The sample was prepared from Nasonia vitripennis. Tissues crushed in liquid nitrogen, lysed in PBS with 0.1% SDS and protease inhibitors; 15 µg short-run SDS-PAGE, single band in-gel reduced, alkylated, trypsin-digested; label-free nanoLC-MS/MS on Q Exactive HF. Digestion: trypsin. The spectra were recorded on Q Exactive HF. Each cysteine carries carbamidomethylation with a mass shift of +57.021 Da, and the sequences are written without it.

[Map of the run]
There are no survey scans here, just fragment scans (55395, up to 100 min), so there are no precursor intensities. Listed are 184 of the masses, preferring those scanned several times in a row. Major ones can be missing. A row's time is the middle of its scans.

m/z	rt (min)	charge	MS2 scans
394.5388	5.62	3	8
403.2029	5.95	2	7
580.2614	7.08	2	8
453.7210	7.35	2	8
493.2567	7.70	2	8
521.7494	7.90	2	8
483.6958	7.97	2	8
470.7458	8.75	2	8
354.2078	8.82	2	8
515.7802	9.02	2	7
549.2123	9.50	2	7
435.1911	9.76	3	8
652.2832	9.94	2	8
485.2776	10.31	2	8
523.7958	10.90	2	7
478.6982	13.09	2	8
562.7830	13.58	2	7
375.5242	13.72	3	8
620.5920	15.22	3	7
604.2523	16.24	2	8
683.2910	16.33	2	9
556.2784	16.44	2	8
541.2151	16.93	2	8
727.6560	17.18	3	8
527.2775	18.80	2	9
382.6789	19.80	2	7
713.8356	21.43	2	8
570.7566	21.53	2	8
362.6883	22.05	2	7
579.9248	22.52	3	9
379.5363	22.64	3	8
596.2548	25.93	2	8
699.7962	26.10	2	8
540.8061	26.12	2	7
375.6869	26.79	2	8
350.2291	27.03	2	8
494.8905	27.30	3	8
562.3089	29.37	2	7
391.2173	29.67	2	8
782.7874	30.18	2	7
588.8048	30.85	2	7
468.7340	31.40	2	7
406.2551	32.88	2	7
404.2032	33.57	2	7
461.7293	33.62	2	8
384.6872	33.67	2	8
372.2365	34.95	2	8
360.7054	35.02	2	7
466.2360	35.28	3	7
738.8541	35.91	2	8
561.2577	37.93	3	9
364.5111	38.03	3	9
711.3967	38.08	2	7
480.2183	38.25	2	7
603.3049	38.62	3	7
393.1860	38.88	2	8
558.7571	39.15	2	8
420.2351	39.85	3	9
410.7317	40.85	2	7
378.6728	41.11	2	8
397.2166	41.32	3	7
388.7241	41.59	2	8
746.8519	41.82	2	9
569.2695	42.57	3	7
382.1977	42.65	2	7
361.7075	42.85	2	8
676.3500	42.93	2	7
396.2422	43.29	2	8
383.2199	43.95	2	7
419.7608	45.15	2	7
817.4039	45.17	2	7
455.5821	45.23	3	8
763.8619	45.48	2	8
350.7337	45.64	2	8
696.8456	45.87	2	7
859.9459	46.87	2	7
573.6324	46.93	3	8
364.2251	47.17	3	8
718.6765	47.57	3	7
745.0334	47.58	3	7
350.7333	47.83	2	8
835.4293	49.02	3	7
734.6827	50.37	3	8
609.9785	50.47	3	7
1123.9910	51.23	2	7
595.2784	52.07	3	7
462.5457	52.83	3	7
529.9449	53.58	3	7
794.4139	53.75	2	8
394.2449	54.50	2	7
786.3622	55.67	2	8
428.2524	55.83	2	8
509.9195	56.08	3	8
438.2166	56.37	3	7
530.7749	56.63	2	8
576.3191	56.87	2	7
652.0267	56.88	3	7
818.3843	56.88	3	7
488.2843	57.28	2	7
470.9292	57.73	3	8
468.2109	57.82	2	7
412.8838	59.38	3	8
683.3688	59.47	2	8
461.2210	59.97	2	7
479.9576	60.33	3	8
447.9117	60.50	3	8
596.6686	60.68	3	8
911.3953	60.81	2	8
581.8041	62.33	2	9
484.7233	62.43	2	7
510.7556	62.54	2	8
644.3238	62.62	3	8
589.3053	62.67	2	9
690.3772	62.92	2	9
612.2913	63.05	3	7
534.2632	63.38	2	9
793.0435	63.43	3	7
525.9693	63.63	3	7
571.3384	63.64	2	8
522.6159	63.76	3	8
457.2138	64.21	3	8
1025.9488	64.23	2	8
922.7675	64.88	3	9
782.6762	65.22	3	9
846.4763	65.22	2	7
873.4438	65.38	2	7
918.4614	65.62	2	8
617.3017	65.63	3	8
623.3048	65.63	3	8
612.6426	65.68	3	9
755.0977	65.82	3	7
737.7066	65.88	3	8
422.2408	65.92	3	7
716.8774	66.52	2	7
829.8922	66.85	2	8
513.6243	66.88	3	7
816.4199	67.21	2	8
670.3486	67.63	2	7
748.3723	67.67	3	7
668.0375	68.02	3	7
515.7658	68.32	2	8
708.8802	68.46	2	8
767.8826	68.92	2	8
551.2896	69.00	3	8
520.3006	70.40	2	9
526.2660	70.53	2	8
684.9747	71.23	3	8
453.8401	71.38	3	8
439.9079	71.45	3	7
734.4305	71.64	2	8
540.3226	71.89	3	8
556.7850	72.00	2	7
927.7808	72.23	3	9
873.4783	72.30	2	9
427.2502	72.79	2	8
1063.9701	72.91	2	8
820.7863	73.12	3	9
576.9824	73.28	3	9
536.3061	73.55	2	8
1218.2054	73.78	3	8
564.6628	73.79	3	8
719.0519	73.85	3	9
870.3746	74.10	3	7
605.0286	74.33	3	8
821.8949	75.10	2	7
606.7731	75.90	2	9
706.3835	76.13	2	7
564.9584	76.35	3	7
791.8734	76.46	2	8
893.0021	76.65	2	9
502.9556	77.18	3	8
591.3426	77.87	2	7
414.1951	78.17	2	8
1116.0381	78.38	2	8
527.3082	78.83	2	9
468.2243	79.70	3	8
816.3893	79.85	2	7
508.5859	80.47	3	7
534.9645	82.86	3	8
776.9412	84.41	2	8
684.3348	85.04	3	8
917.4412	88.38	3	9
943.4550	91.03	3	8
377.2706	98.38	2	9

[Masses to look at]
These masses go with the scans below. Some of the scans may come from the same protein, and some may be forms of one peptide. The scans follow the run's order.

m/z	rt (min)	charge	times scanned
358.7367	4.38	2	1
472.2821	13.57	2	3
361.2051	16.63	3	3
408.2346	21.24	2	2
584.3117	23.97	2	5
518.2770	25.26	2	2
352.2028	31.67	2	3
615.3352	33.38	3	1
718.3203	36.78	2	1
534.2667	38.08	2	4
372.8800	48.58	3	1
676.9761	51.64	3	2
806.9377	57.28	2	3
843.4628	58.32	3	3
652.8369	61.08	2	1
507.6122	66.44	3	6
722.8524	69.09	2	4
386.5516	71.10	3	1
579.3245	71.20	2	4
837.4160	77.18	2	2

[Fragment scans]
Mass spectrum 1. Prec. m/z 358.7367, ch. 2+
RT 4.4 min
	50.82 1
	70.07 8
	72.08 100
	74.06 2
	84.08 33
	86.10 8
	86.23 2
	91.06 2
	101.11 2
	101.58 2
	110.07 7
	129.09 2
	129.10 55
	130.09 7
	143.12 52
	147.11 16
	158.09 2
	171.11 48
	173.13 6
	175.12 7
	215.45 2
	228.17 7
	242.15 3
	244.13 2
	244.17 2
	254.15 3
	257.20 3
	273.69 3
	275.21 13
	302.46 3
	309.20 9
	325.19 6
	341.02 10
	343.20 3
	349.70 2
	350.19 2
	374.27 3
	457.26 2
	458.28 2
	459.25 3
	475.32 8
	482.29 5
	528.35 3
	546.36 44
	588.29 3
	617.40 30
Fragment assignments:
147.11,y(1)
275.21,y(2)
374.27,y(3)
475.32,y(4)
546.36,y(5)
273.69,y(5)(2+)
617.40,y(6)
309.20,y(6)(2+)
171.11,b(2)
242.15,b(3)
343.20,b(4)
129.10,y(1)-H2O
130.09,y(1)-NH3
257.20,y(2)-H2O
528.35,y(5)-H2O
325.19,b(4)-H2O
143.12,a(2)
228.17,int VK
244.13,int AAT
72.08,imm. V
74.06,imm. T
84.08,imm. K-NH3
101.11,imm. K
ID: VAATVKK
Confidence: very strong, 99%
Alternative assignments: none found
Protein: Apolipophorins (100120378, A0A7M7G5E8)

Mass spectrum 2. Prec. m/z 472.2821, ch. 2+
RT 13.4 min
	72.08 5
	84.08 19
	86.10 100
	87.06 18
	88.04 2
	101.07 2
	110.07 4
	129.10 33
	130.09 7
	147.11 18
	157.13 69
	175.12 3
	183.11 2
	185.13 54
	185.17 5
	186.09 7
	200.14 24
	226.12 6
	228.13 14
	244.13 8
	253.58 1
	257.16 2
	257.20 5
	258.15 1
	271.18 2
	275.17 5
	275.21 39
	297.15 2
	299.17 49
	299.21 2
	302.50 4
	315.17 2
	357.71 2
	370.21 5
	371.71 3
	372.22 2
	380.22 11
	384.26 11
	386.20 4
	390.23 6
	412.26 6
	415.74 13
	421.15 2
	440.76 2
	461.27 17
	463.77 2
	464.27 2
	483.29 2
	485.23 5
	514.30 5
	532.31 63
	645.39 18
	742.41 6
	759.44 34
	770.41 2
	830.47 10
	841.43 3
Fragment assignments:
147.11,y(1)
275.21,y(2)
390.23,y(3)
461.27,y(4)
532.31,y(5)
645.39,y(6)
759.44,y(7)
380.22,y(7)(2+)
830.47,y(8)
415.74,y(8)(2+)
185.13,b(2)
299.17,b(3)
412.26,b(4)
483.29,b(5)
129.10,y(1)-H2O
130.09,y(1)-NH3
257.20,y(2)-H2O
514.30,y(5)-H2O
258.15,y(5)-NH3(2+)
742.41,y(7)-NH3
371.71,y(7)-NH3(2+)
157.13,a(2)
271.18,a(3)
384.26,a(4)
463.77,p-NH3(2+)
186.09,int AN
200.14,int NI-CO
228.13,int NI
244.13,int DK
315.17,int ADK
370.21,int ANIA
386.20,int AADK
84.08,imm. K-NH3
86.10,imm. L/I
87.06,imm. N
88.04,imm. D
ID: LANIAADKK
Confidence: very strong, 99%
Alternative assignments: none found
Protein: Apolipophorins (100120378, A0A7M7G5E8)

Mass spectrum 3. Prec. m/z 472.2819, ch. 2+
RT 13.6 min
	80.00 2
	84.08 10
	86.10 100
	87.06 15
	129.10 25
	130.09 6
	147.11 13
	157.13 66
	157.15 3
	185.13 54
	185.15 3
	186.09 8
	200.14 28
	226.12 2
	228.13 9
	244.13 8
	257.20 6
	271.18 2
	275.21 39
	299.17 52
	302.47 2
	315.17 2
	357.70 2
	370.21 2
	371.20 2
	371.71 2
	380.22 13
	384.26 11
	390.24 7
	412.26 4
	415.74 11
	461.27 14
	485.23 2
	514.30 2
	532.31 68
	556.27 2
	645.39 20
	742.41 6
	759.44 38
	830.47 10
The same precursor as scan 2 and at about the same time. Recurring here: that scan's y(3), y(4), y(5), y(6), y(7), y(7)(2+), y(8) and y(8)(2+).
Fragment assignments:
147.11,y(1)
275.21,y(2)
390.24,y(3)
461.27,y(4)
532.31,y(5)
645.39,y(6)
759.44,y(7)
380.22,y(7)(2+)
830.47,y(8)
415.74,y(8)(2+)
185.13,b(2)
299.17,b(3)
412.26,b(4)
129.10,y(1)-H2O
130.09,y(1)-NH3
257.20,y(2)-H2O
514.30,y(5)-H2O
742.41,y(7)-NH3
371.71,y(7)-NH3(2+)
157.13,a(2)
271.18,a(3)
384.26,a(4)
186.09,int AN
200.14,int NI-CO
228.13,int NI
244.13,int DK
315.17,int ADK
370.21,int ANIA
84.08,imm. K-NH3
86.10,imm. L/I
87.06,imm. N
ID: LANIAADKK
Confidence: very strong, 99%
Alternative assignments: none found
Protein: Apolipophorins (100120378, A0A7M7G5E8)

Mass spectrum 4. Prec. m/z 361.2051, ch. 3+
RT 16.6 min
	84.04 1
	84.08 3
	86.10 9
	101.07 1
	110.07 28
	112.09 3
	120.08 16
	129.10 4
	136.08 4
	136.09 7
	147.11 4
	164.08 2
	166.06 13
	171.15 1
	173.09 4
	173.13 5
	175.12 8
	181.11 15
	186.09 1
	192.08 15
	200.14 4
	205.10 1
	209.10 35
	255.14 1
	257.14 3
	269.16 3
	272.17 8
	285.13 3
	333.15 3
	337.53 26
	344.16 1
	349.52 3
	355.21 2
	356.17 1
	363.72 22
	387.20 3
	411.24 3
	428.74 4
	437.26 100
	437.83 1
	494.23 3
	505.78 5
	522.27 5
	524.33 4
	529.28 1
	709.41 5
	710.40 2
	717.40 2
Fragment assignments:
175.12,y(1)
272.17,y(2)
363.72,y(6)(2+)
437.26,y(7)(2+)
505.78,y(8)(2+)
337.53,y(8)(3+)
209.10,b(2)
356.17,b(3)
255.14,y(2)-NH3
411.24,y(3)-NH3
524.33,y(4)-NH3
709.41,y(6)-NH3
428.74,y(7)-NH3(2+)
181.11,a(2)
186.09,int GQ
205.10,int FG
257.14,int HF-CO
285.13,int HF
333.15,int FGQ
84.04,imm. Q-NH3
86.10,imm. L/I
101.07,imm. Q
110.07,imm. H
112.09,imm. R-NH3
120.08,imm. F
ID: AHFGQIRPR
Confidence: very strong, 99%
Alternative assignments: none found
Protein: Apolipophorins (100120378, A0A7M7G5E8)

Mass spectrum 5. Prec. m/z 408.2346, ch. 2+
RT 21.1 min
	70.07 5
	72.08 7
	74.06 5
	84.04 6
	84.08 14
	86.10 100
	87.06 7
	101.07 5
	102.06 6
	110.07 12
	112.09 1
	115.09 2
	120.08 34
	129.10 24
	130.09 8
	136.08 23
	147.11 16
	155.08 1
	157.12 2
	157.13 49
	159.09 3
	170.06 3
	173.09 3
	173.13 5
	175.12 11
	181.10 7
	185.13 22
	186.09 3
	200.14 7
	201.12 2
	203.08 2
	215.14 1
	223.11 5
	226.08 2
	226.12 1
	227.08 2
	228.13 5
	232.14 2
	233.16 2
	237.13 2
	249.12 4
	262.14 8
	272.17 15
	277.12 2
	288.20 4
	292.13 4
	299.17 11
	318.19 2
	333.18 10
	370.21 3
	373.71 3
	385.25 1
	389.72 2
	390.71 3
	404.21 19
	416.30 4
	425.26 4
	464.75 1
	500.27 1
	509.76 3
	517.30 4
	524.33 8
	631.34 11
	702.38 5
Against scan 3, the neutral mass is about 128.09 Da lighter. The peaks in common include that scan's b(2), b(3) and y(1). Moved by the same mass: that scan's y(3) to 262.14 (y(2) here), y(4) to 333.18 (y(3) here), y(5) to 404.21 (y(4) here), y(6) to 517.30 (y(5) here), y(7) to 631.34 (y(6) here).
Fragment assignments:
147.11,y(1)
262.14,y(2)
333.18,y(3)
404.21,y(4)
517.30,y(5)
631.34,y(6)
702.38,y(7)
185.13,b(2)
299.17,b(3)
129.10,y(1)-H2O
130.09,y(1)-NH3
500.27,y(5)-NH3
157.13,a(2)
186.09,int AN
200.14,int NI-CO
228.13,int NI
370.21,int ANIA
84.08,imm. K-NH3
86.10,imm. L/I
87.06,imm. N
ID: LANIAADK
Confidence: very strong, 99%
Alternative assignments: none found
Protein: Apolipophorins (100120378, A0A7M7G5E8)

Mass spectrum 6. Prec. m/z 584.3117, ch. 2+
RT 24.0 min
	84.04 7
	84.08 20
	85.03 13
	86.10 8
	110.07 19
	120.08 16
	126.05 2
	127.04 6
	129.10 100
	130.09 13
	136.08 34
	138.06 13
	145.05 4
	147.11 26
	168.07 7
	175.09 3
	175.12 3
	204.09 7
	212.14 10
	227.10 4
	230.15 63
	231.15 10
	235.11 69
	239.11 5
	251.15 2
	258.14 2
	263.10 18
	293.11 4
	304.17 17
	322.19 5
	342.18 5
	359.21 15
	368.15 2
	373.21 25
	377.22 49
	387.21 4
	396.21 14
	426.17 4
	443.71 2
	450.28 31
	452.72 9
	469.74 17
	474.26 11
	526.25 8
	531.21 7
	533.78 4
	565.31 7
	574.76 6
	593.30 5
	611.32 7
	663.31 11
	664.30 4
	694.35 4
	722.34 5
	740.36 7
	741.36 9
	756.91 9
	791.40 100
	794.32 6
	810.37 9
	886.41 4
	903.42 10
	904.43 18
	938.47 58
Fragment assignments:
147.11,y(1)
450.28,y(3)
565.31,y(4)
694.35,y(5)
791.40,y(6)
396.21,y(6)(2+)
938.47,y(7)
469.74,y(7)(2+)
533.78,y(8)(2+)
230.15,b(2)
377.22,b(3)
129.10,y(1)-H2O
130.09,y(1)-NH3
212.14,b(2)-H2O
359.21,b(3)-H2O
227.10,int PE
84.04,imm. E-H2O
84.08,imm. K-NH3
120.08,imm. F
ID: TKFPEDFRK
Confidence: very strong, 99%
Alternative assignments: none found
Protein: Apolipophorins (100120378, A0A7M7G5E8)
Probably mixed in: DFYEHTPEK [z=2] - b(2) 263.10, y(3) 373.21, b(3) 426.17, y(4) 474.26, y(6) 740.36, y(7) 903.42

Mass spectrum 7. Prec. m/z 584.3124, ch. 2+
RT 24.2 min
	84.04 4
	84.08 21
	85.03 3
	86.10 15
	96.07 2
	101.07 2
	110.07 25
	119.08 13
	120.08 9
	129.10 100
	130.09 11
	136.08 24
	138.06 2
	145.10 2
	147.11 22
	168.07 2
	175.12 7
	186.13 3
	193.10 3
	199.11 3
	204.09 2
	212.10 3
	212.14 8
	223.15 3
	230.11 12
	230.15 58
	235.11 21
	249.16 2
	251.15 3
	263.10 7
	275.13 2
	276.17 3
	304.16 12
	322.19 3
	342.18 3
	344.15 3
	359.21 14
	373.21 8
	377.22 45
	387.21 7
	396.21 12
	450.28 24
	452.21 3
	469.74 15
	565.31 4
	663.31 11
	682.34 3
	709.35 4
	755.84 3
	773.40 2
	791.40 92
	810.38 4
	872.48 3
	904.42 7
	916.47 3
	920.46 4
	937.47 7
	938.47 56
Same precursor as scan 6 and at about the same time. Recurring here: that scan's b(3), y(1), y(3), y(4), y(6), y(6)(2+), y(7) and y(7)(2+).
Fragment assignments:
147.11,y(1)
450.28,y(3)
565.31,y(4)
791.40,y(6)
396.21,y(6)(2+)
938.47,y(7)
469.74,y(7)(2+)
230.15,b(2)
377.22,b(3)
129.10,y(1)-H2O
130.09,y(1)-NH3
773.40,y(6)-H2O
920.46,y(7)-H2O
212.14,b(2)-H2O
359.21,b(3)-H2O
235.11,int DF-CO
263.10,int DF
84.04,imm. E-H2O
84.08,imm. K-NH3
120.08,imm. F
ID: TKFPEDFRK
Confidence: very strong, 99%
Alternative assignments: none found
Protein: Apolipophorins (100120378, A0A7M7G5E8)

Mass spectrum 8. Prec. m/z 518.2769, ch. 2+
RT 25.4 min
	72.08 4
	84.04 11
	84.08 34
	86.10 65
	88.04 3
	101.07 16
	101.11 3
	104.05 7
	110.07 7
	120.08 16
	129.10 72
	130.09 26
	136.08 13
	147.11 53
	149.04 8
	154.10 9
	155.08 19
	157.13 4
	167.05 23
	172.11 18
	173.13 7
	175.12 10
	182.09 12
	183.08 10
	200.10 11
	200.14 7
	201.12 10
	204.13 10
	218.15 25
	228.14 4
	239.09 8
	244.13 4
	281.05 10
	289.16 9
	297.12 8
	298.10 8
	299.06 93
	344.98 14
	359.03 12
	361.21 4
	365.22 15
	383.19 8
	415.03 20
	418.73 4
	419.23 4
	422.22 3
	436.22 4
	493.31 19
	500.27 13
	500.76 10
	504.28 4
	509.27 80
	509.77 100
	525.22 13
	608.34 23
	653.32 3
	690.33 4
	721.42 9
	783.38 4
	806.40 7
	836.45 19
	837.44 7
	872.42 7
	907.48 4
Fragment assignments:
147.11,y(1)
218.15,y(2)
365.22,y(3)
493.31,y(4)
608.34,y(5)
721.42,y(6)
361.21,y(6)(2+)
836.45,y(7)
418.73,y(7)(2+)
907.48,y(8)
200.10,b(2)
129.10,y(1)-H2O
130.09,y(1)-NH3
200.14,y(2)-H2O
201.12,y(2)-NH3
182.09,b(2)-H2O
183.08,b(2)-NH3
297.12,b(3)-H2O
298.10,b(3)-NH3
525.22,b(5)-H2O
653.32,b(6)-H2O
872.42,b(8)-NH3
436.22,b(8)-H2O(2+)
101.07,a(1)
172.11,a(2)
509.27,p-H2O(2+)
509.77,p-NH3(2+)
244.13,int DK
504.28,int LDKF
84.04,imm. Q-NH3
84.08,imm. K-NH3
86.10,imm. L/I
88.04,imm. D
101.11,imm. K
120.08,imm. F
419.23,y(7)(2+) iso1
ID: QADLDKFAK
Confidence: very strong, 99%
Alternative assignments: none found
Protein: Apolipophorins (100120378, A0A7M7G5E8)

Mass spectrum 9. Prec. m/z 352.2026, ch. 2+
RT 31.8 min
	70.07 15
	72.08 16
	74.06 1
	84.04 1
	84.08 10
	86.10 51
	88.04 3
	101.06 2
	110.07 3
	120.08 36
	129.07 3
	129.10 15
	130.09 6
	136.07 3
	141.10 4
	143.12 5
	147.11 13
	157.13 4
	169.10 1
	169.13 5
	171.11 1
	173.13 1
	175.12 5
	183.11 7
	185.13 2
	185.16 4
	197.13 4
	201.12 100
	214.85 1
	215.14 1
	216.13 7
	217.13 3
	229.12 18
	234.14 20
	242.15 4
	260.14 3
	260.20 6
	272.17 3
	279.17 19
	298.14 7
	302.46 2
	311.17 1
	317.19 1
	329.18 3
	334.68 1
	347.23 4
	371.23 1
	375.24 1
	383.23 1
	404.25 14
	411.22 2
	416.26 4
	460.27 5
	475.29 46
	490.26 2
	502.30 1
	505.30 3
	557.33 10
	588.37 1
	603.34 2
Fragment assignments:
147.11,y(1)
234.14,y(2)
347.23,y(3)
404.25,y(4)
475.29,y(5)
588.37,y(6)
229.12,b(2)
129.10,y(1)-H2O
130.09,y(1)-NH3
216.13,y(2)-H2O
88.04,a(1)
201.12,a(2)
129.07,int AG
143.12,int GL-CO
157.13,int LA-CO
171.11,int GL
185.13,int LA
242.15,int LAG
329.18,int AGLS
84.08,imm. K-NH3
86.10,imm. L/I
ID: DLAGLSK
Confidence: very strong, 98%
Alternative assignments: none found
Protein: Apolipophorins (100120378, A0A7M7G5E8)

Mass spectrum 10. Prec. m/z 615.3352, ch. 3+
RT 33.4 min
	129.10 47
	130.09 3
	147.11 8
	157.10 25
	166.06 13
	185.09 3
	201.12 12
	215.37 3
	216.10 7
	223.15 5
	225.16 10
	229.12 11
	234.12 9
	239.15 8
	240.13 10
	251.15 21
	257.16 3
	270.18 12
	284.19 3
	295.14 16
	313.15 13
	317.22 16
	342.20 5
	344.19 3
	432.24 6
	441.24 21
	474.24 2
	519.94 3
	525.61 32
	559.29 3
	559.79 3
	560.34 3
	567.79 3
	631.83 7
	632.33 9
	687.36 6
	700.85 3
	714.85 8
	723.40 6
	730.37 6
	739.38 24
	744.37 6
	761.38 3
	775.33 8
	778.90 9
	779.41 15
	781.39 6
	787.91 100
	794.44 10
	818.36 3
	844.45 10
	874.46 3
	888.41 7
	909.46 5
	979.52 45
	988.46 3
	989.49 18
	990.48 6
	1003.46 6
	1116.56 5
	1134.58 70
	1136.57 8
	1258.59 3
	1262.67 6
Fragment assignments:
147.11,y(1)
317.22,y(3)
432.24,y(4)
560.34,y(5)
723.40,y(6)
794.44,y(7)
909.46,y(8)
1134.58,y(10)
567.79,y(10)(2+)
1262.67,y(11)
631.83,y(11)(2+)
739.38,y(13)(2+)
787.91,y(14)(2+)
525.61,y(14)(3+)
844.45,y(15)(2+)
157.10,b(2)
270.18,b(3)
130.09,y(1)-NH3
1116.56,y(10)-H2O
687.36,y(12)-NH3(2+)
730.37,y(13)-H2O(2+)
778.90,y(14)-H2O(2+)
129.10,a(2)
185.09,int PS
216.10,int SQ
257.16,int QK
295.14,int PSQ-H2O
313.15,int PSQ
344.19,int SQK
441.24,int PSQK
632.33,y(11)(2+) iso1
779.41,y(14)-H2O(2+) iso1
ID: GVIPSQKPQDAYKDGLK
Confidence: very strong, 99%
Alternative assignments: none found
Protein: Apolipophorins (100120378, A0A7M7G5E8)

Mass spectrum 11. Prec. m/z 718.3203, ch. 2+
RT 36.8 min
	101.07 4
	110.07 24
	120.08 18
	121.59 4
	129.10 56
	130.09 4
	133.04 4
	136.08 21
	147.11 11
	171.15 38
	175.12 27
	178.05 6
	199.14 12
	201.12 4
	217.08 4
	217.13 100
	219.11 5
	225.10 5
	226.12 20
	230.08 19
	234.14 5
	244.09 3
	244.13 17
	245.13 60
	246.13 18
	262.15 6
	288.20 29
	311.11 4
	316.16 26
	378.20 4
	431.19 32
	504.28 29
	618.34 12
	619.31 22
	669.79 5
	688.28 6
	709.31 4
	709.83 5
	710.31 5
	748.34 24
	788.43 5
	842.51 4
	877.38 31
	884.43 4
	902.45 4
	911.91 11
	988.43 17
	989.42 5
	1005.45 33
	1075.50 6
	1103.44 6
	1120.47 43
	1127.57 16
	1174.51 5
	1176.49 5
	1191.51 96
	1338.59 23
Fragment assignments:
175.12,y(1)
288.20,y(2)
504.28,y(4)
619.31,y(5)
748.34,y(6)
877.38,y(7)
1005.45,y(8)
1120.47,y(9)
1191.51,y(10)
1338.59,y(11)
669.79,y(11)(2+)
245.13,b(2)
316.16,b(3)
431.19,b(4)
688.28,b(6)
988.43,y(8)-NH3
1103.44,y(9)-NH3
217.13,a(2)
709.31,p-H2O(2+)
217.08,int SE
219.11,int FA
244.09,int DQ
101.07,imm. Q
120.08,imm. F
ID: PFADQEEDSEIR
Confidence: very strong, 99%
Alternative assignments: none found
Protein: Apolipophorins (100120378, A0A7M7G5E8)

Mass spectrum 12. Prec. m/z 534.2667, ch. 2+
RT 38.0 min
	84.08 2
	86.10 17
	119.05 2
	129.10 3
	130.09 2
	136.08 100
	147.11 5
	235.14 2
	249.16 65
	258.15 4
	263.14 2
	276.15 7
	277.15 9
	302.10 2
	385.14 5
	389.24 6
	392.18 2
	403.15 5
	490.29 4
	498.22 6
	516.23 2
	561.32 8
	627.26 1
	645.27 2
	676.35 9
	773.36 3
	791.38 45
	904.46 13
Fragment assignments:
147.11,y(1)
276.15,y(2)
389.24,y(3)
490.29,y(4)
561.32,y(5)
676.35,y(6)
791.38,y(7)
904.46,y(8)
277.15,b(2)
392.18,b(3)
129.10,y(1)-H2O
130.09,y(1)-NH3
258.15,y(2)-H2O
773.36,y(7)-H2O
249.16,a(2)
302.10,int DDA
403.15,int DDAT
84.08,imm. K-NH3
86.10,imm. L/I
136.08,imm. Y
ID: YLDDATLEK
Confidence: very strong, 99%
Alternative assignments: none found
Protein: Apolipophorins (100120378, A0A7M7G5E8)

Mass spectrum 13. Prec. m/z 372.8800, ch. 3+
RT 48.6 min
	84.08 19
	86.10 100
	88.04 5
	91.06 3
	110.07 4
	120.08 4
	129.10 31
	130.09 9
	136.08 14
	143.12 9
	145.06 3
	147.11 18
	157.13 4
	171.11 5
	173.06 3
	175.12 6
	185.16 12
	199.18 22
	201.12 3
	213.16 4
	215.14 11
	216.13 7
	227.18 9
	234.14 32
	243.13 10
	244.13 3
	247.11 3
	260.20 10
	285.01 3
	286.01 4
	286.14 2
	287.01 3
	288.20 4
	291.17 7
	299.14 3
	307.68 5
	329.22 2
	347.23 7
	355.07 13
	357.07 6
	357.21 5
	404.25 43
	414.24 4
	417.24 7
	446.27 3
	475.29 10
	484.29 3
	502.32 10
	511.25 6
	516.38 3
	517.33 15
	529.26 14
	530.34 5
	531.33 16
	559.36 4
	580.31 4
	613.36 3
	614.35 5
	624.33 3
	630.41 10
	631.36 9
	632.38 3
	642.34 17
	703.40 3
Compared with scan 9, the neutral mass is about 413.23 Da heavier. Shared peaks include that scan's y(1), y(2), y(3), y(4) and y(5). Shifted by that mass: scan 9's b(2) to 642.34 (b(6) here).
Fragment assignments:
147.11,y(1)
234.14,y(2)
347.23,y(3)
404.25,y(4)
475.29,y(5)
703.40,y(7)
173.06,b(2)
286.14,b(3)
414.24,b(4)
529.26,b(5)
642.34,b(6)
129.10,y(1)-H2O
130.09,y(1)-NH3
216.13,y(2)-H2O
329.22,y(3)-H2O
511.25,b(5)-H2O
624.33,b(6)-H2O
88.04,a(1)
145.06,a(2)
614.35,a(6)
143.12,int GL-CO
171.11,int GL
201.12,int LS
357.21,int LKD
84.08,imm. K-NH3
86.10,imm. L/I
ID: DGLKDLAGLSK
Confidence: very strong, 99%
Alternative assignments: none found
Protein: Apolipophorins (100120378, A0A7M7G5E8)

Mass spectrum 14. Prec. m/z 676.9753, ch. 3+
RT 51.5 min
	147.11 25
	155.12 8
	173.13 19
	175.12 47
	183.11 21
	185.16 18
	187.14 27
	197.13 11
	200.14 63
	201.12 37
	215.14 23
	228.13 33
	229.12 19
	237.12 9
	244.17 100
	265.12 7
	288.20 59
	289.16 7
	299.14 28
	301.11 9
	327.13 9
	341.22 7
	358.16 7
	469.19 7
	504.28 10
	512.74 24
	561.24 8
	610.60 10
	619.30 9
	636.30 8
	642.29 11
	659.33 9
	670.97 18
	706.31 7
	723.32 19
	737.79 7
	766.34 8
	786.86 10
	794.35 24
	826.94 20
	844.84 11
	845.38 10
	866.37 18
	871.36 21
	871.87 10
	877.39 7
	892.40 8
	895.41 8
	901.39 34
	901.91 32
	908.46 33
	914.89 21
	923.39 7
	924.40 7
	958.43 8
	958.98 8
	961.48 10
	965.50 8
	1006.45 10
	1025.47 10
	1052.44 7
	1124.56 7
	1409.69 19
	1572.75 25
Relative to scan 11, this peptide measures about 593.28 Da heavier. Recurring here: that scan's y(1), y(2), y(4), y(5) and y(7).
Fragment assignments:
175.12,y(1)
288.20,y(2)
504.28,y(4)
619.30,y(5)
877.39,y(7)
844.84,y(14)(2+)
901.39,y(15)(2+)
228.13,b(2)
341.22,b(3)
512.74,b(9)(2+)
871.36,b(15)(2+)
892.40,y(15)-H2O(2+)
1006.45,b(9)-H2O
200.14,a(2)
670.97,p-H2O(3+)
ID: NILSKPFADQEEDSEIR, carrying a calcium ion in place of two protons (+37.947 Da) at an undetermined site
Confidence: strong, 90%
Alternative assignments: none found
Protein: Apolipophorins (100120378, A0A7M7G5E8)

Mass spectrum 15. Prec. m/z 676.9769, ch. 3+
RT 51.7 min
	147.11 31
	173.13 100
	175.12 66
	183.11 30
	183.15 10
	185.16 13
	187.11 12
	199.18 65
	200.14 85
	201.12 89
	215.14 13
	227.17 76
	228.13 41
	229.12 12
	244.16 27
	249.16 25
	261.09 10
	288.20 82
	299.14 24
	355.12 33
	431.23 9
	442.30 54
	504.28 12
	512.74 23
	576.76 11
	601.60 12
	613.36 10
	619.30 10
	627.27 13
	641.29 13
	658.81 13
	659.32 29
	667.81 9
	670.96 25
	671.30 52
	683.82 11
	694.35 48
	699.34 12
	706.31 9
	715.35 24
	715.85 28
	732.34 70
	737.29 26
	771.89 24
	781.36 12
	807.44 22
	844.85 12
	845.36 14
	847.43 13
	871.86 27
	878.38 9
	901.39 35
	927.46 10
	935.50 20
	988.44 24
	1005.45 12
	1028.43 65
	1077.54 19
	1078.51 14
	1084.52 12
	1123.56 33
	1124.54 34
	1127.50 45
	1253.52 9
The same precursor as scan 14 and at about the same time. The peaks in common include that scan's b(2), b(9)(2+), y(1), y(2), y(4), y(5), y(14)(2+) and y(15)(2+).
Fragment assignments:
175.12,y(1)
288.20,y(2)
504.28,y(4)
619.30,y(5)
1005.45,y(8)
737.29,y(12)(2+)
844.85,y(14)(2+)
901.39,y(15)(2+)
228.13,b(2)
512.74,b(9)(2+)
576.76,b(10)(2+)
641.29,b(11)(2+)
988.44,y(8)-NH3
200.14,a(2)
670.96,p-H2O(3+)
671.30,p-NH3(3+)
442.30,int ILSK
ID: NILSKPFADQEEDSEIR with a calcium ion in place of two protons (+37.947 Da); the site is not settled
Confidence: strong, 90%
Alternative assignments: none found
Protein: Apolipophorins (100120378, A0A7M7G5E8)

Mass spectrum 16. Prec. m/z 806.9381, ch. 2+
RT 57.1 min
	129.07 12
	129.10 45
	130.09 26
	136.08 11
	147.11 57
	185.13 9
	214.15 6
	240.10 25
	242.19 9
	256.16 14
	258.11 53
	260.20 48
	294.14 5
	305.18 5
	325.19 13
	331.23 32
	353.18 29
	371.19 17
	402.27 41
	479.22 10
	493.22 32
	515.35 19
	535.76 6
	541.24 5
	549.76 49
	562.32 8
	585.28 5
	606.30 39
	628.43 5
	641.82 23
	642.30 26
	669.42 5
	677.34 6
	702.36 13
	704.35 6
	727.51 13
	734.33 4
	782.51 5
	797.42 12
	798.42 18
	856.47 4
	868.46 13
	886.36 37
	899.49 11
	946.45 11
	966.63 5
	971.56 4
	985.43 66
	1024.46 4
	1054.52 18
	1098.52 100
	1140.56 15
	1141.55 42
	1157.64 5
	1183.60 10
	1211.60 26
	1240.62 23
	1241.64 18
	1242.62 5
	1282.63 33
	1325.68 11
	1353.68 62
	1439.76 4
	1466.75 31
Fragment assignments:
147.11,y(1)
260.20,y(2)
331.23,y(3)
402.27,y(4)
515.35,y(5)
628.43,y(6)
727.51,y(7)
971.56,y(9)
1157.64,y(11)
886.36,b(8)
985.43,b(9)
493.22,b(9)(2+)
1098.52,b(10)
549.76,b(10)(2+)
1211.60,b(11)
606.30,b(11)(2+)
1282.63,b(12)
641.82,b(12)(2+)
1353.68,b(13)
677.34,b(13)(2+)
1466.75,b(14)
129.10,y(1)-H2O
130.09,y(1)-NH3
242.19,y(2)-H2O
541.24,b(10)-NH3(2+)
1183.60,a(11)
1325.68,a(13)
798.42,p-NH3(2+)
185.13,int IA
256.16,int IAA
ID: ANNRADEDVIIAALK
Confidence: very strong, 99%
Alternative assignments: none found
Protein: Apolipophorins (100120378, A0A7M7G5E8)

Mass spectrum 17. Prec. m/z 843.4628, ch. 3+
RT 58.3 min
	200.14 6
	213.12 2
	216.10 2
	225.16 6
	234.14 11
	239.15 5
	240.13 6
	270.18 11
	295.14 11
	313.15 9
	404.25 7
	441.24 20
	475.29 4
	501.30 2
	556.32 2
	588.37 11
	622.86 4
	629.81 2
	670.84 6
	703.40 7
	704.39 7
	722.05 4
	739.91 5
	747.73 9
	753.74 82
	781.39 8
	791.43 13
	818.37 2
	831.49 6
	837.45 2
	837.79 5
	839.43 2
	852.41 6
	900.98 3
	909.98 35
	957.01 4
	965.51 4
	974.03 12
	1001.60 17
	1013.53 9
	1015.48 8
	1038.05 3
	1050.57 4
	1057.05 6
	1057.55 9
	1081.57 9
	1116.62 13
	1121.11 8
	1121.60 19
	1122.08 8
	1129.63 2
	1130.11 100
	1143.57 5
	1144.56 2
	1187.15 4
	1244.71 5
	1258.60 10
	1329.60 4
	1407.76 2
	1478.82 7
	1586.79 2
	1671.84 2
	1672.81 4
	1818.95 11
Compared with scan 10, the neutral mass is about 684.38 Da heavier. Recurring here: scan 10's b(3). Moved by the same mass: scan 10's y(1) to 831.49 (y(8) here), y(3) to 1001.60 (y(10) here), y(4) to 1116.62 (y(11) here), y(5) to 1244.71 (y(12) here), y(6) to 1407.76 (y(13) here).
Fragment assignments:
234.14,y(2)
404.25,y(4)
475.29,y(5)
588.37,y(6)
703.40,y(7)
831.49,y(8)
1001.60,y(10)
501.30,y(10)(2+)
1116.62,y(11)
1244.71,y(12)
622.86,y(12)(2+)
1407.76,y(13)
704.39,y(13)(2+)
1478.82,y(14)
739.91,y(14)(2+)
1818.95,y(17)
909.98,y(17)(2+)
974.03,y(18)(2+)
1038.05,y(19)(2+)
1081.57,y(20)(2+)
1130.11,y(21)(2+)
753.74,y(21)(3+)
791.43,y(22)(3+)
270.18,b(3)
1050.57,b(10)
1121.60,b(11)
900.98,y(17)-H2O(2+)
965.51,y(18)-NH3(2+)
1121.11,y(21)-H2O(2+)
837.45,p-H2O(3+)
837.79,p-NH3(3+)
216.10,int SQ
295.14,int PSQ-H2O
313.15,int PSQ
441.24,int PSQK
ID: GVIPSQKPQDAYKDGLKDLAGLSK
Confidence: very strong, 99%
Alternative assignments: none found
Protein: Apolipophorins (100120378, A0A7M7G5E8)

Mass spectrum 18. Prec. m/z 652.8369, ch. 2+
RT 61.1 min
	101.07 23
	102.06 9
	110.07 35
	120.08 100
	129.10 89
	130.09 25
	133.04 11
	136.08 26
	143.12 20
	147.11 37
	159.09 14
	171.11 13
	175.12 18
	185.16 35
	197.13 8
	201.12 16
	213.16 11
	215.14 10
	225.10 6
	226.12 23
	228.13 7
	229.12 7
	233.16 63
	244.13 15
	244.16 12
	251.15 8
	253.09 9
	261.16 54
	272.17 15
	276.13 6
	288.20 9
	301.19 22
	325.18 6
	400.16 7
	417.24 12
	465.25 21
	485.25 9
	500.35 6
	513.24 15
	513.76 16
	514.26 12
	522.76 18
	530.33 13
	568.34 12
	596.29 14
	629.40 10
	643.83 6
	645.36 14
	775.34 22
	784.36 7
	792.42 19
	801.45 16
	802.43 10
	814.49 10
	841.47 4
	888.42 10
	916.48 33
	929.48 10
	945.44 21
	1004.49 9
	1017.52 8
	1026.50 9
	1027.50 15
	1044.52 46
Fragment assignments:
147.11,y(1)
417.24,y(4)
530.33,y(5)
645.36,y(6)
792.42,y(7)
929.48,y(8)
465.25,y(8)(2+)
596.29,y(10)(2+)
261.16,b(2)
513.24,b(4)
775.34,b(6)
888.42,b(7)
945.44,b(8)
1044.52,b(9)
522.76,b(9)(2+)
129.10,y(1)-H2O
130.09,y(1)-NH3
244.13,y(2)-NH3
1026.50,b(9)-H2O
233.16,a(2)
485.25,a(4)
643.83,p-H2O(2+)
143.12,int IG-CO
171.11,int IG
201.12,int DI-CO
225.10,int DH-CO
229.12,int DI
253.09,int DH
400.16,int FDH
110.07,imm. H
120.08,imm. F
ID: LFDHFDIGVNK
Confidence: very strong, 99%
Alternative assignments: none found
Protein: Apolipophorins (100120378, A0A7M7G5E8)

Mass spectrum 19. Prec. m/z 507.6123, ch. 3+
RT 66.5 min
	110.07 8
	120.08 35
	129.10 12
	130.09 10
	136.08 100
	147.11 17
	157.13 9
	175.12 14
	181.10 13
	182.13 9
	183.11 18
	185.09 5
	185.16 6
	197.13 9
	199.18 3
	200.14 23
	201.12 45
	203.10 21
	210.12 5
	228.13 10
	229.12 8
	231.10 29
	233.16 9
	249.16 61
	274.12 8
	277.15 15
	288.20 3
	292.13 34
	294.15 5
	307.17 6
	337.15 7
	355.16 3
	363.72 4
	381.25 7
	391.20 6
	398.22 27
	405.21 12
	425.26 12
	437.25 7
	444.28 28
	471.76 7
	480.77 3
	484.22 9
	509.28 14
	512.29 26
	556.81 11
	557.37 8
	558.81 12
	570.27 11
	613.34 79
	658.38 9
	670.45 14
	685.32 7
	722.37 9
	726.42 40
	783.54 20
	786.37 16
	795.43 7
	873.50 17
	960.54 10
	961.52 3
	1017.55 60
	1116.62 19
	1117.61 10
Fragment assignments:
175.12,y(1)
288.20,y(2)
425.26,y(3)
512.29,y(4)
613.34,y(5)
307.17,y(5)(2+)
726.42,y(6)
363.72,y(6)(2+)
873.50,y(7)
437.25,y(7)(2+)
480.77,y(8)(2+)
1017.55,y(9)
509.28,y(9)(2+)
1116.62,y(10)
558.81,y(10)(2+)
277.15,b(2)
405.21,b(3)
471.76,y(8)-H2O(2+)
249.16,a(2)
200.14,int QV-CO
228.13,int QV
292.13,int YQ
391.20,int YQV
110.07,imm. H
120.08,imm. F
136.08,imm. Y
ID: IYQVGSFITSHLR
Confidence: very strong, 99%
Alternative assignments: none found
Protein: Apolipophorins (100120378, A0A7M7G5E8)

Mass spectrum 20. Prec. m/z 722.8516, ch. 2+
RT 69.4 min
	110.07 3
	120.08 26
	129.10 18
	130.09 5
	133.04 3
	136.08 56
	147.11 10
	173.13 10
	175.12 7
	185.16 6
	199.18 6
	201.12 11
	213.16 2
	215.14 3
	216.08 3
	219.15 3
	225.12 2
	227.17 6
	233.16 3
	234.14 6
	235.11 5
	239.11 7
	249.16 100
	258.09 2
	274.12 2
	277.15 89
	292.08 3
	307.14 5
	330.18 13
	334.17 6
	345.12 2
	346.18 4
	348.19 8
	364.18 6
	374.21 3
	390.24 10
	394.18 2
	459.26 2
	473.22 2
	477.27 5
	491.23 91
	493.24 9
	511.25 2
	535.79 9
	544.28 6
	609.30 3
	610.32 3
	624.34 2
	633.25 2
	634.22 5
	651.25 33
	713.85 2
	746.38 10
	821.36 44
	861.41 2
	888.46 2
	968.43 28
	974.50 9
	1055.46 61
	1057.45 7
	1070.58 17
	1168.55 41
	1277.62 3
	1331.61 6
Fragment assignments:
147.11,y(1)
234.14,y(2)
394.18,y(3)
491.23,y(4)
651.25,y(5)
821.36,y(7)
968.43,y(8)
1055.46,y(9)
1168.55,y(10)
1331.61,y(11)
277.15,b(2)
390.24,b(3)
477.27,b(4)
624.34,b(5)
129.10,y(1)-H2O
130.09,y(1)-NH3
473.22,y(4)-H2O
633.25,y(5)-H2O
634.22,y(5)-NH3
459.26,b(4)-H2O
249.16,a(2)
713.85,p-H2O(2+)
173.13,int LS-CO
201.12,int LS
235.11,int SF
258.09,int CP
330.18,int LSF-H2O
334.17,int SFV
345.12,int PCS
346.18,int YLS-H2O
348.19,int LSF
364.18,int YLS
511.25,int YLSF
120.08,imm. F
133.04,imm. C(cam)
136.08,imm. Y
ID: IYLSFVACPCSK
Confidence: very strong, 99%
Alternative assignments: none found
Protein: Apolipophorins (100120378, A0A7M7G5E8)

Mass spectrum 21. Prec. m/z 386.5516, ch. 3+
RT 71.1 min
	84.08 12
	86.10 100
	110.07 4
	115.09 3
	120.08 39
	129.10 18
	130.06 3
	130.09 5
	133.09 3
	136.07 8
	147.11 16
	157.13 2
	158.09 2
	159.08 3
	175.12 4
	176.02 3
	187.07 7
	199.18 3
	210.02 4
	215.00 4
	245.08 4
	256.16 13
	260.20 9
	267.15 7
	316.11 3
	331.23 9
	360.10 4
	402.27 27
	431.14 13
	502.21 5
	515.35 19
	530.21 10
Compared with scan 16, the neutral mass is about 455.23 Da lighter. Shared peaks include that scan's y(1), y(2), y(3), y(4) and y(5). Moved by the same mass: that scan's b(8) to 431.14 (b(4) here), b(9) to 530.21 (b(5) here).
Fragment assignments:
147.11,y(1)
260.20,y(2)
331.23,y(3)
402.27,y(4)
515.35,y(5)
187.07,b(2)
316.11,b(3)
431.14,b(4)
530.21,b(5)
129.10,y(1)-H2O
130.09,y(1)-NH3
159.08,a(2)
502.21,a(5)
245.08,int DE
256.16,int IAA
360.10,int DED
84.08,imm. K-NH3
86.10,imm. L/I
ID: ADEDVIIAALK
Confidence: very strong, 99%
Alternative assignments: none found
Protein: Apolipophorins (100120378, A0A7M7G5E8)

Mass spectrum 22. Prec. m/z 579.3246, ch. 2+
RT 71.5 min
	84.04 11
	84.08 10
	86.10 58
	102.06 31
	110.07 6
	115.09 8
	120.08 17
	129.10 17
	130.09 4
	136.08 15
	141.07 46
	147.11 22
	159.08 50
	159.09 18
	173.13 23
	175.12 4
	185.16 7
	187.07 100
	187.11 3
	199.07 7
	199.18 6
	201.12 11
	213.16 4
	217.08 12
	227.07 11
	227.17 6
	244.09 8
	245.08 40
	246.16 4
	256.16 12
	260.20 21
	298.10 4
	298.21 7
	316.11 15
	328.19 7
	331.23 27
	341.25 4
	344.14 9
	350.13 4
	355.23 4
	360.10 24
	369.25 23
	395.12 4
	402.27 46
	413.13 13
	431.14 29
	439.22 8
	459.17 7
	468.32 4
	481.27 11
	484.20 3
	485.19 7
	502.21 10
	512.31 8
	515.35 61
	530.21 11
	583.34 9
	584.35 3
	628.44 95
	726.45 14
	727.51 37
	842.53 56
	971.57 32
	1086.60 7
The same neutral mass as scan 21, at another charge and at about the same time. The peaks in common include that scan's b(3), b(4), b(5), y(1), y(2), y(3), y(4) and y(5).
Fragment assignments:
147.11,y(1)
260.20,y(2)
331.23,y(3)
402.27,y(4)
515.35,y(5)
628.44,y(6)
727.51,y(7)
842.53,y(8)
971.57,y(9)
1086.60,y(10)
187.07,b(2)
316.11,b(3)
431.14,b(4)
530.21,b(5)
129.10,y(1)-H2O
130.09,y(1)-NH3
298.10,b(3)-H2O
413.13,b(4)-H2O
159.08,a(2)
502.21,a(5)
185.16,int VI-CO
199.18,int II-CO
213.16,int VI
217.08,int DE-CO
227.07,int DE-H2O
227.17,int II
245.08,int DE
256.16,int IAA
298.21,int IIA
328.19,int DVI
344.14,int EDV
360.10,int DED
369.25,int IIAA
459.17,int DEDV
84.04,imm. E-H2O
84.08,imm. K-NH3
86.10,imm. L/I
102.06,imm. E
ID: ADEDVIIAALK
Confidence: very strong, 99%
Alternative assignments: none found
Protein: Apolipophorins (100120378, A0A7M7G5E8)

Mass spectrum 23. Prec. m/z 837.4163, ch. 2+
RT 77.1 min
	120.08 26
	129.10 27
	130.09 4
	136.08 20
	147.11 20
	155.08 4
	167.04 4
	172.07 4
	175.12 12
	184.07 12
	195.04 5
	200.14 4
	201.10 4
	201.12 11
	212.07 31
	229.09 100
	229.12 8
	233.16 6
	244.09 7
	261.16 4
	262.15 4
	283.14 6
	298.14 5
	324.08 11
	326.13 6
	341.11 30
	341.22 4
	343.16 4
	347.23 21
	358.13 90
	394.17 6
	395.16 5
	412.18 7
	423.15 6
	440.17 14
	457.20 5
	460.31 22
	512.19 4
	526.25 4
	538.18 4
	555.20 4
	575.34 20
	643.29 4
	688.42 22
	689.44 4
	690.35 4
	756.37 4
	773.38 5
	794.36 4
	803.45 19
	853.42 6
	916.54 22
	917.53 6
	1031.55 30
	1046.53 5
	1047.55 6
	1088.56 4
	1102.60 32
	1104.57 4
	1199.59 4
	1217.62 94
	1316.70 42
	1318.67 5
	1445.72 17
Fragment assignments:
147.11,y(1)
347.23,y(3)
460.31,y(4)
575.34,y(5)
688.42,y(6)
803.45,y(7)
916.54,y(8)
1031.55,y(9)
1102.60,y(10)
1217.62,y(11)
1316.70,y(12)
1445.72,y(13)
229.09,b(2)
358.13,b(3)
457.20,b(4)
129.10,y(1)-H2O
130.09,y(1)-NH3
212.07,b(2)-NH3
341.11,b(3)-NH3
440.17,b(4)-NH3
555.20,b(5)-NH3
201.10,a(2)
201.12,int LS
229.12,int EV
244.09,int NE
343.16,int NEV
ID: NNEVDADLDLDLSIK
Confidence: very strong, 99%
Alternative assignments: none found
Protein: Apolipophorins (100120378, A0A7M7G5E8)

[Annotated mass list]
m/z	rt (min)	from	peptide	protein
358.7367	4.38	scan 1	VAATVKK	Apolipophorins (A0A7M7G5E8)
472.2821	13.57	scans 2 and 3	LANIAADKK	Apolipophorins (A0A7M7G5E8)
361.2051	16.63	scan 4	AHFGQIRPR	Apolipophorins (A0A7M7G5E8)
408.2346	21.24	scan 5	LANIAADK	Apolipophorins (A0A7M7G5E8)
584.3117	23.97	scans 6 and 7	TKFPEDFRK	Apolipophorins (A0A7M7G5E8)
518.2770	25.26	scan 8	QADLDKFAK	Apolipophorins (A0A7M7G5E8)
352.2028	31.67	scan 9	DLAGLSK	Apolipophorins (A0A7M7G5E8)
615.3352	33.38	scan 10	GVIPSQKPQDAYKDGLK	Apolipophorins (A0A7M7G5E8)
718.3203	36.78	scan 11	PFADQEEDSEIR	Apolipophorins (A0A7M7G5E8)
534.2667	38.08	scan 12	YLDDATLEK	Apolipophorins (A0A7M7G5E8)
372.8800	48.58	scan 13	DGLKDLAGLSK	Apolipophorins (A0A7M7G5E8)
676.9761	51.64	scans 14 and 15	NILSKPFADQEEDSEIR with a calcium ion in place of two protons (+37.947 Da); the site is not settled	Apolipophorins (A0A7M7G5E8)
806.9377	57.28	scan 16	ANNRADEDVIIAALK	Apolipophorins (A0A7M7G5E8)
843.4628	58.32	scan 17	GVIPSQKPQDAYKDGLKDLAGLSK	Apolipophorins (A0A7M7G5E8)
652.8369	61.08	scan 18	LFDHFDIGVNK	Apolipophorins (A0A7M7G5E8)
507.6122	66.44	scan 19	IYQVGSFITSHLR	Apolipophorins (A0A7M7G5E8)
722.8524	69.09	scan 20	IYLSFVACPCSK	Apolipophorins (A0A7M7G5E8)
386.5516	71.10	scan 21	ADEDVIIAALK	Apolipophorins (A0A7M7G5E8)
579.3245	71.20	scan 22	ADEDVIIAALK	Apolipophorins (A0A7M7G5E8)
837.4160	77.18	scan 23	NNEVDADLDLDLSIK	Apolipophorins (A0A7M7G5E8)

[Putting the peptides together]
- Scans 1, 2, 3, 4, 5, 6, 7, 8, 9, 10, 11, 12, 13, 14, 15, 16, 17, 18, 19, 20, 21, 22 and 23: 19 peptides of Apolipophorins (100120378, A0A7M7G5E8). These scans cover residues 459-473, 480-497, 520-536, 539-557, 564-576, 591-608, 681-704, 722-730, 736-750 and 777-787 of its 3385 residues.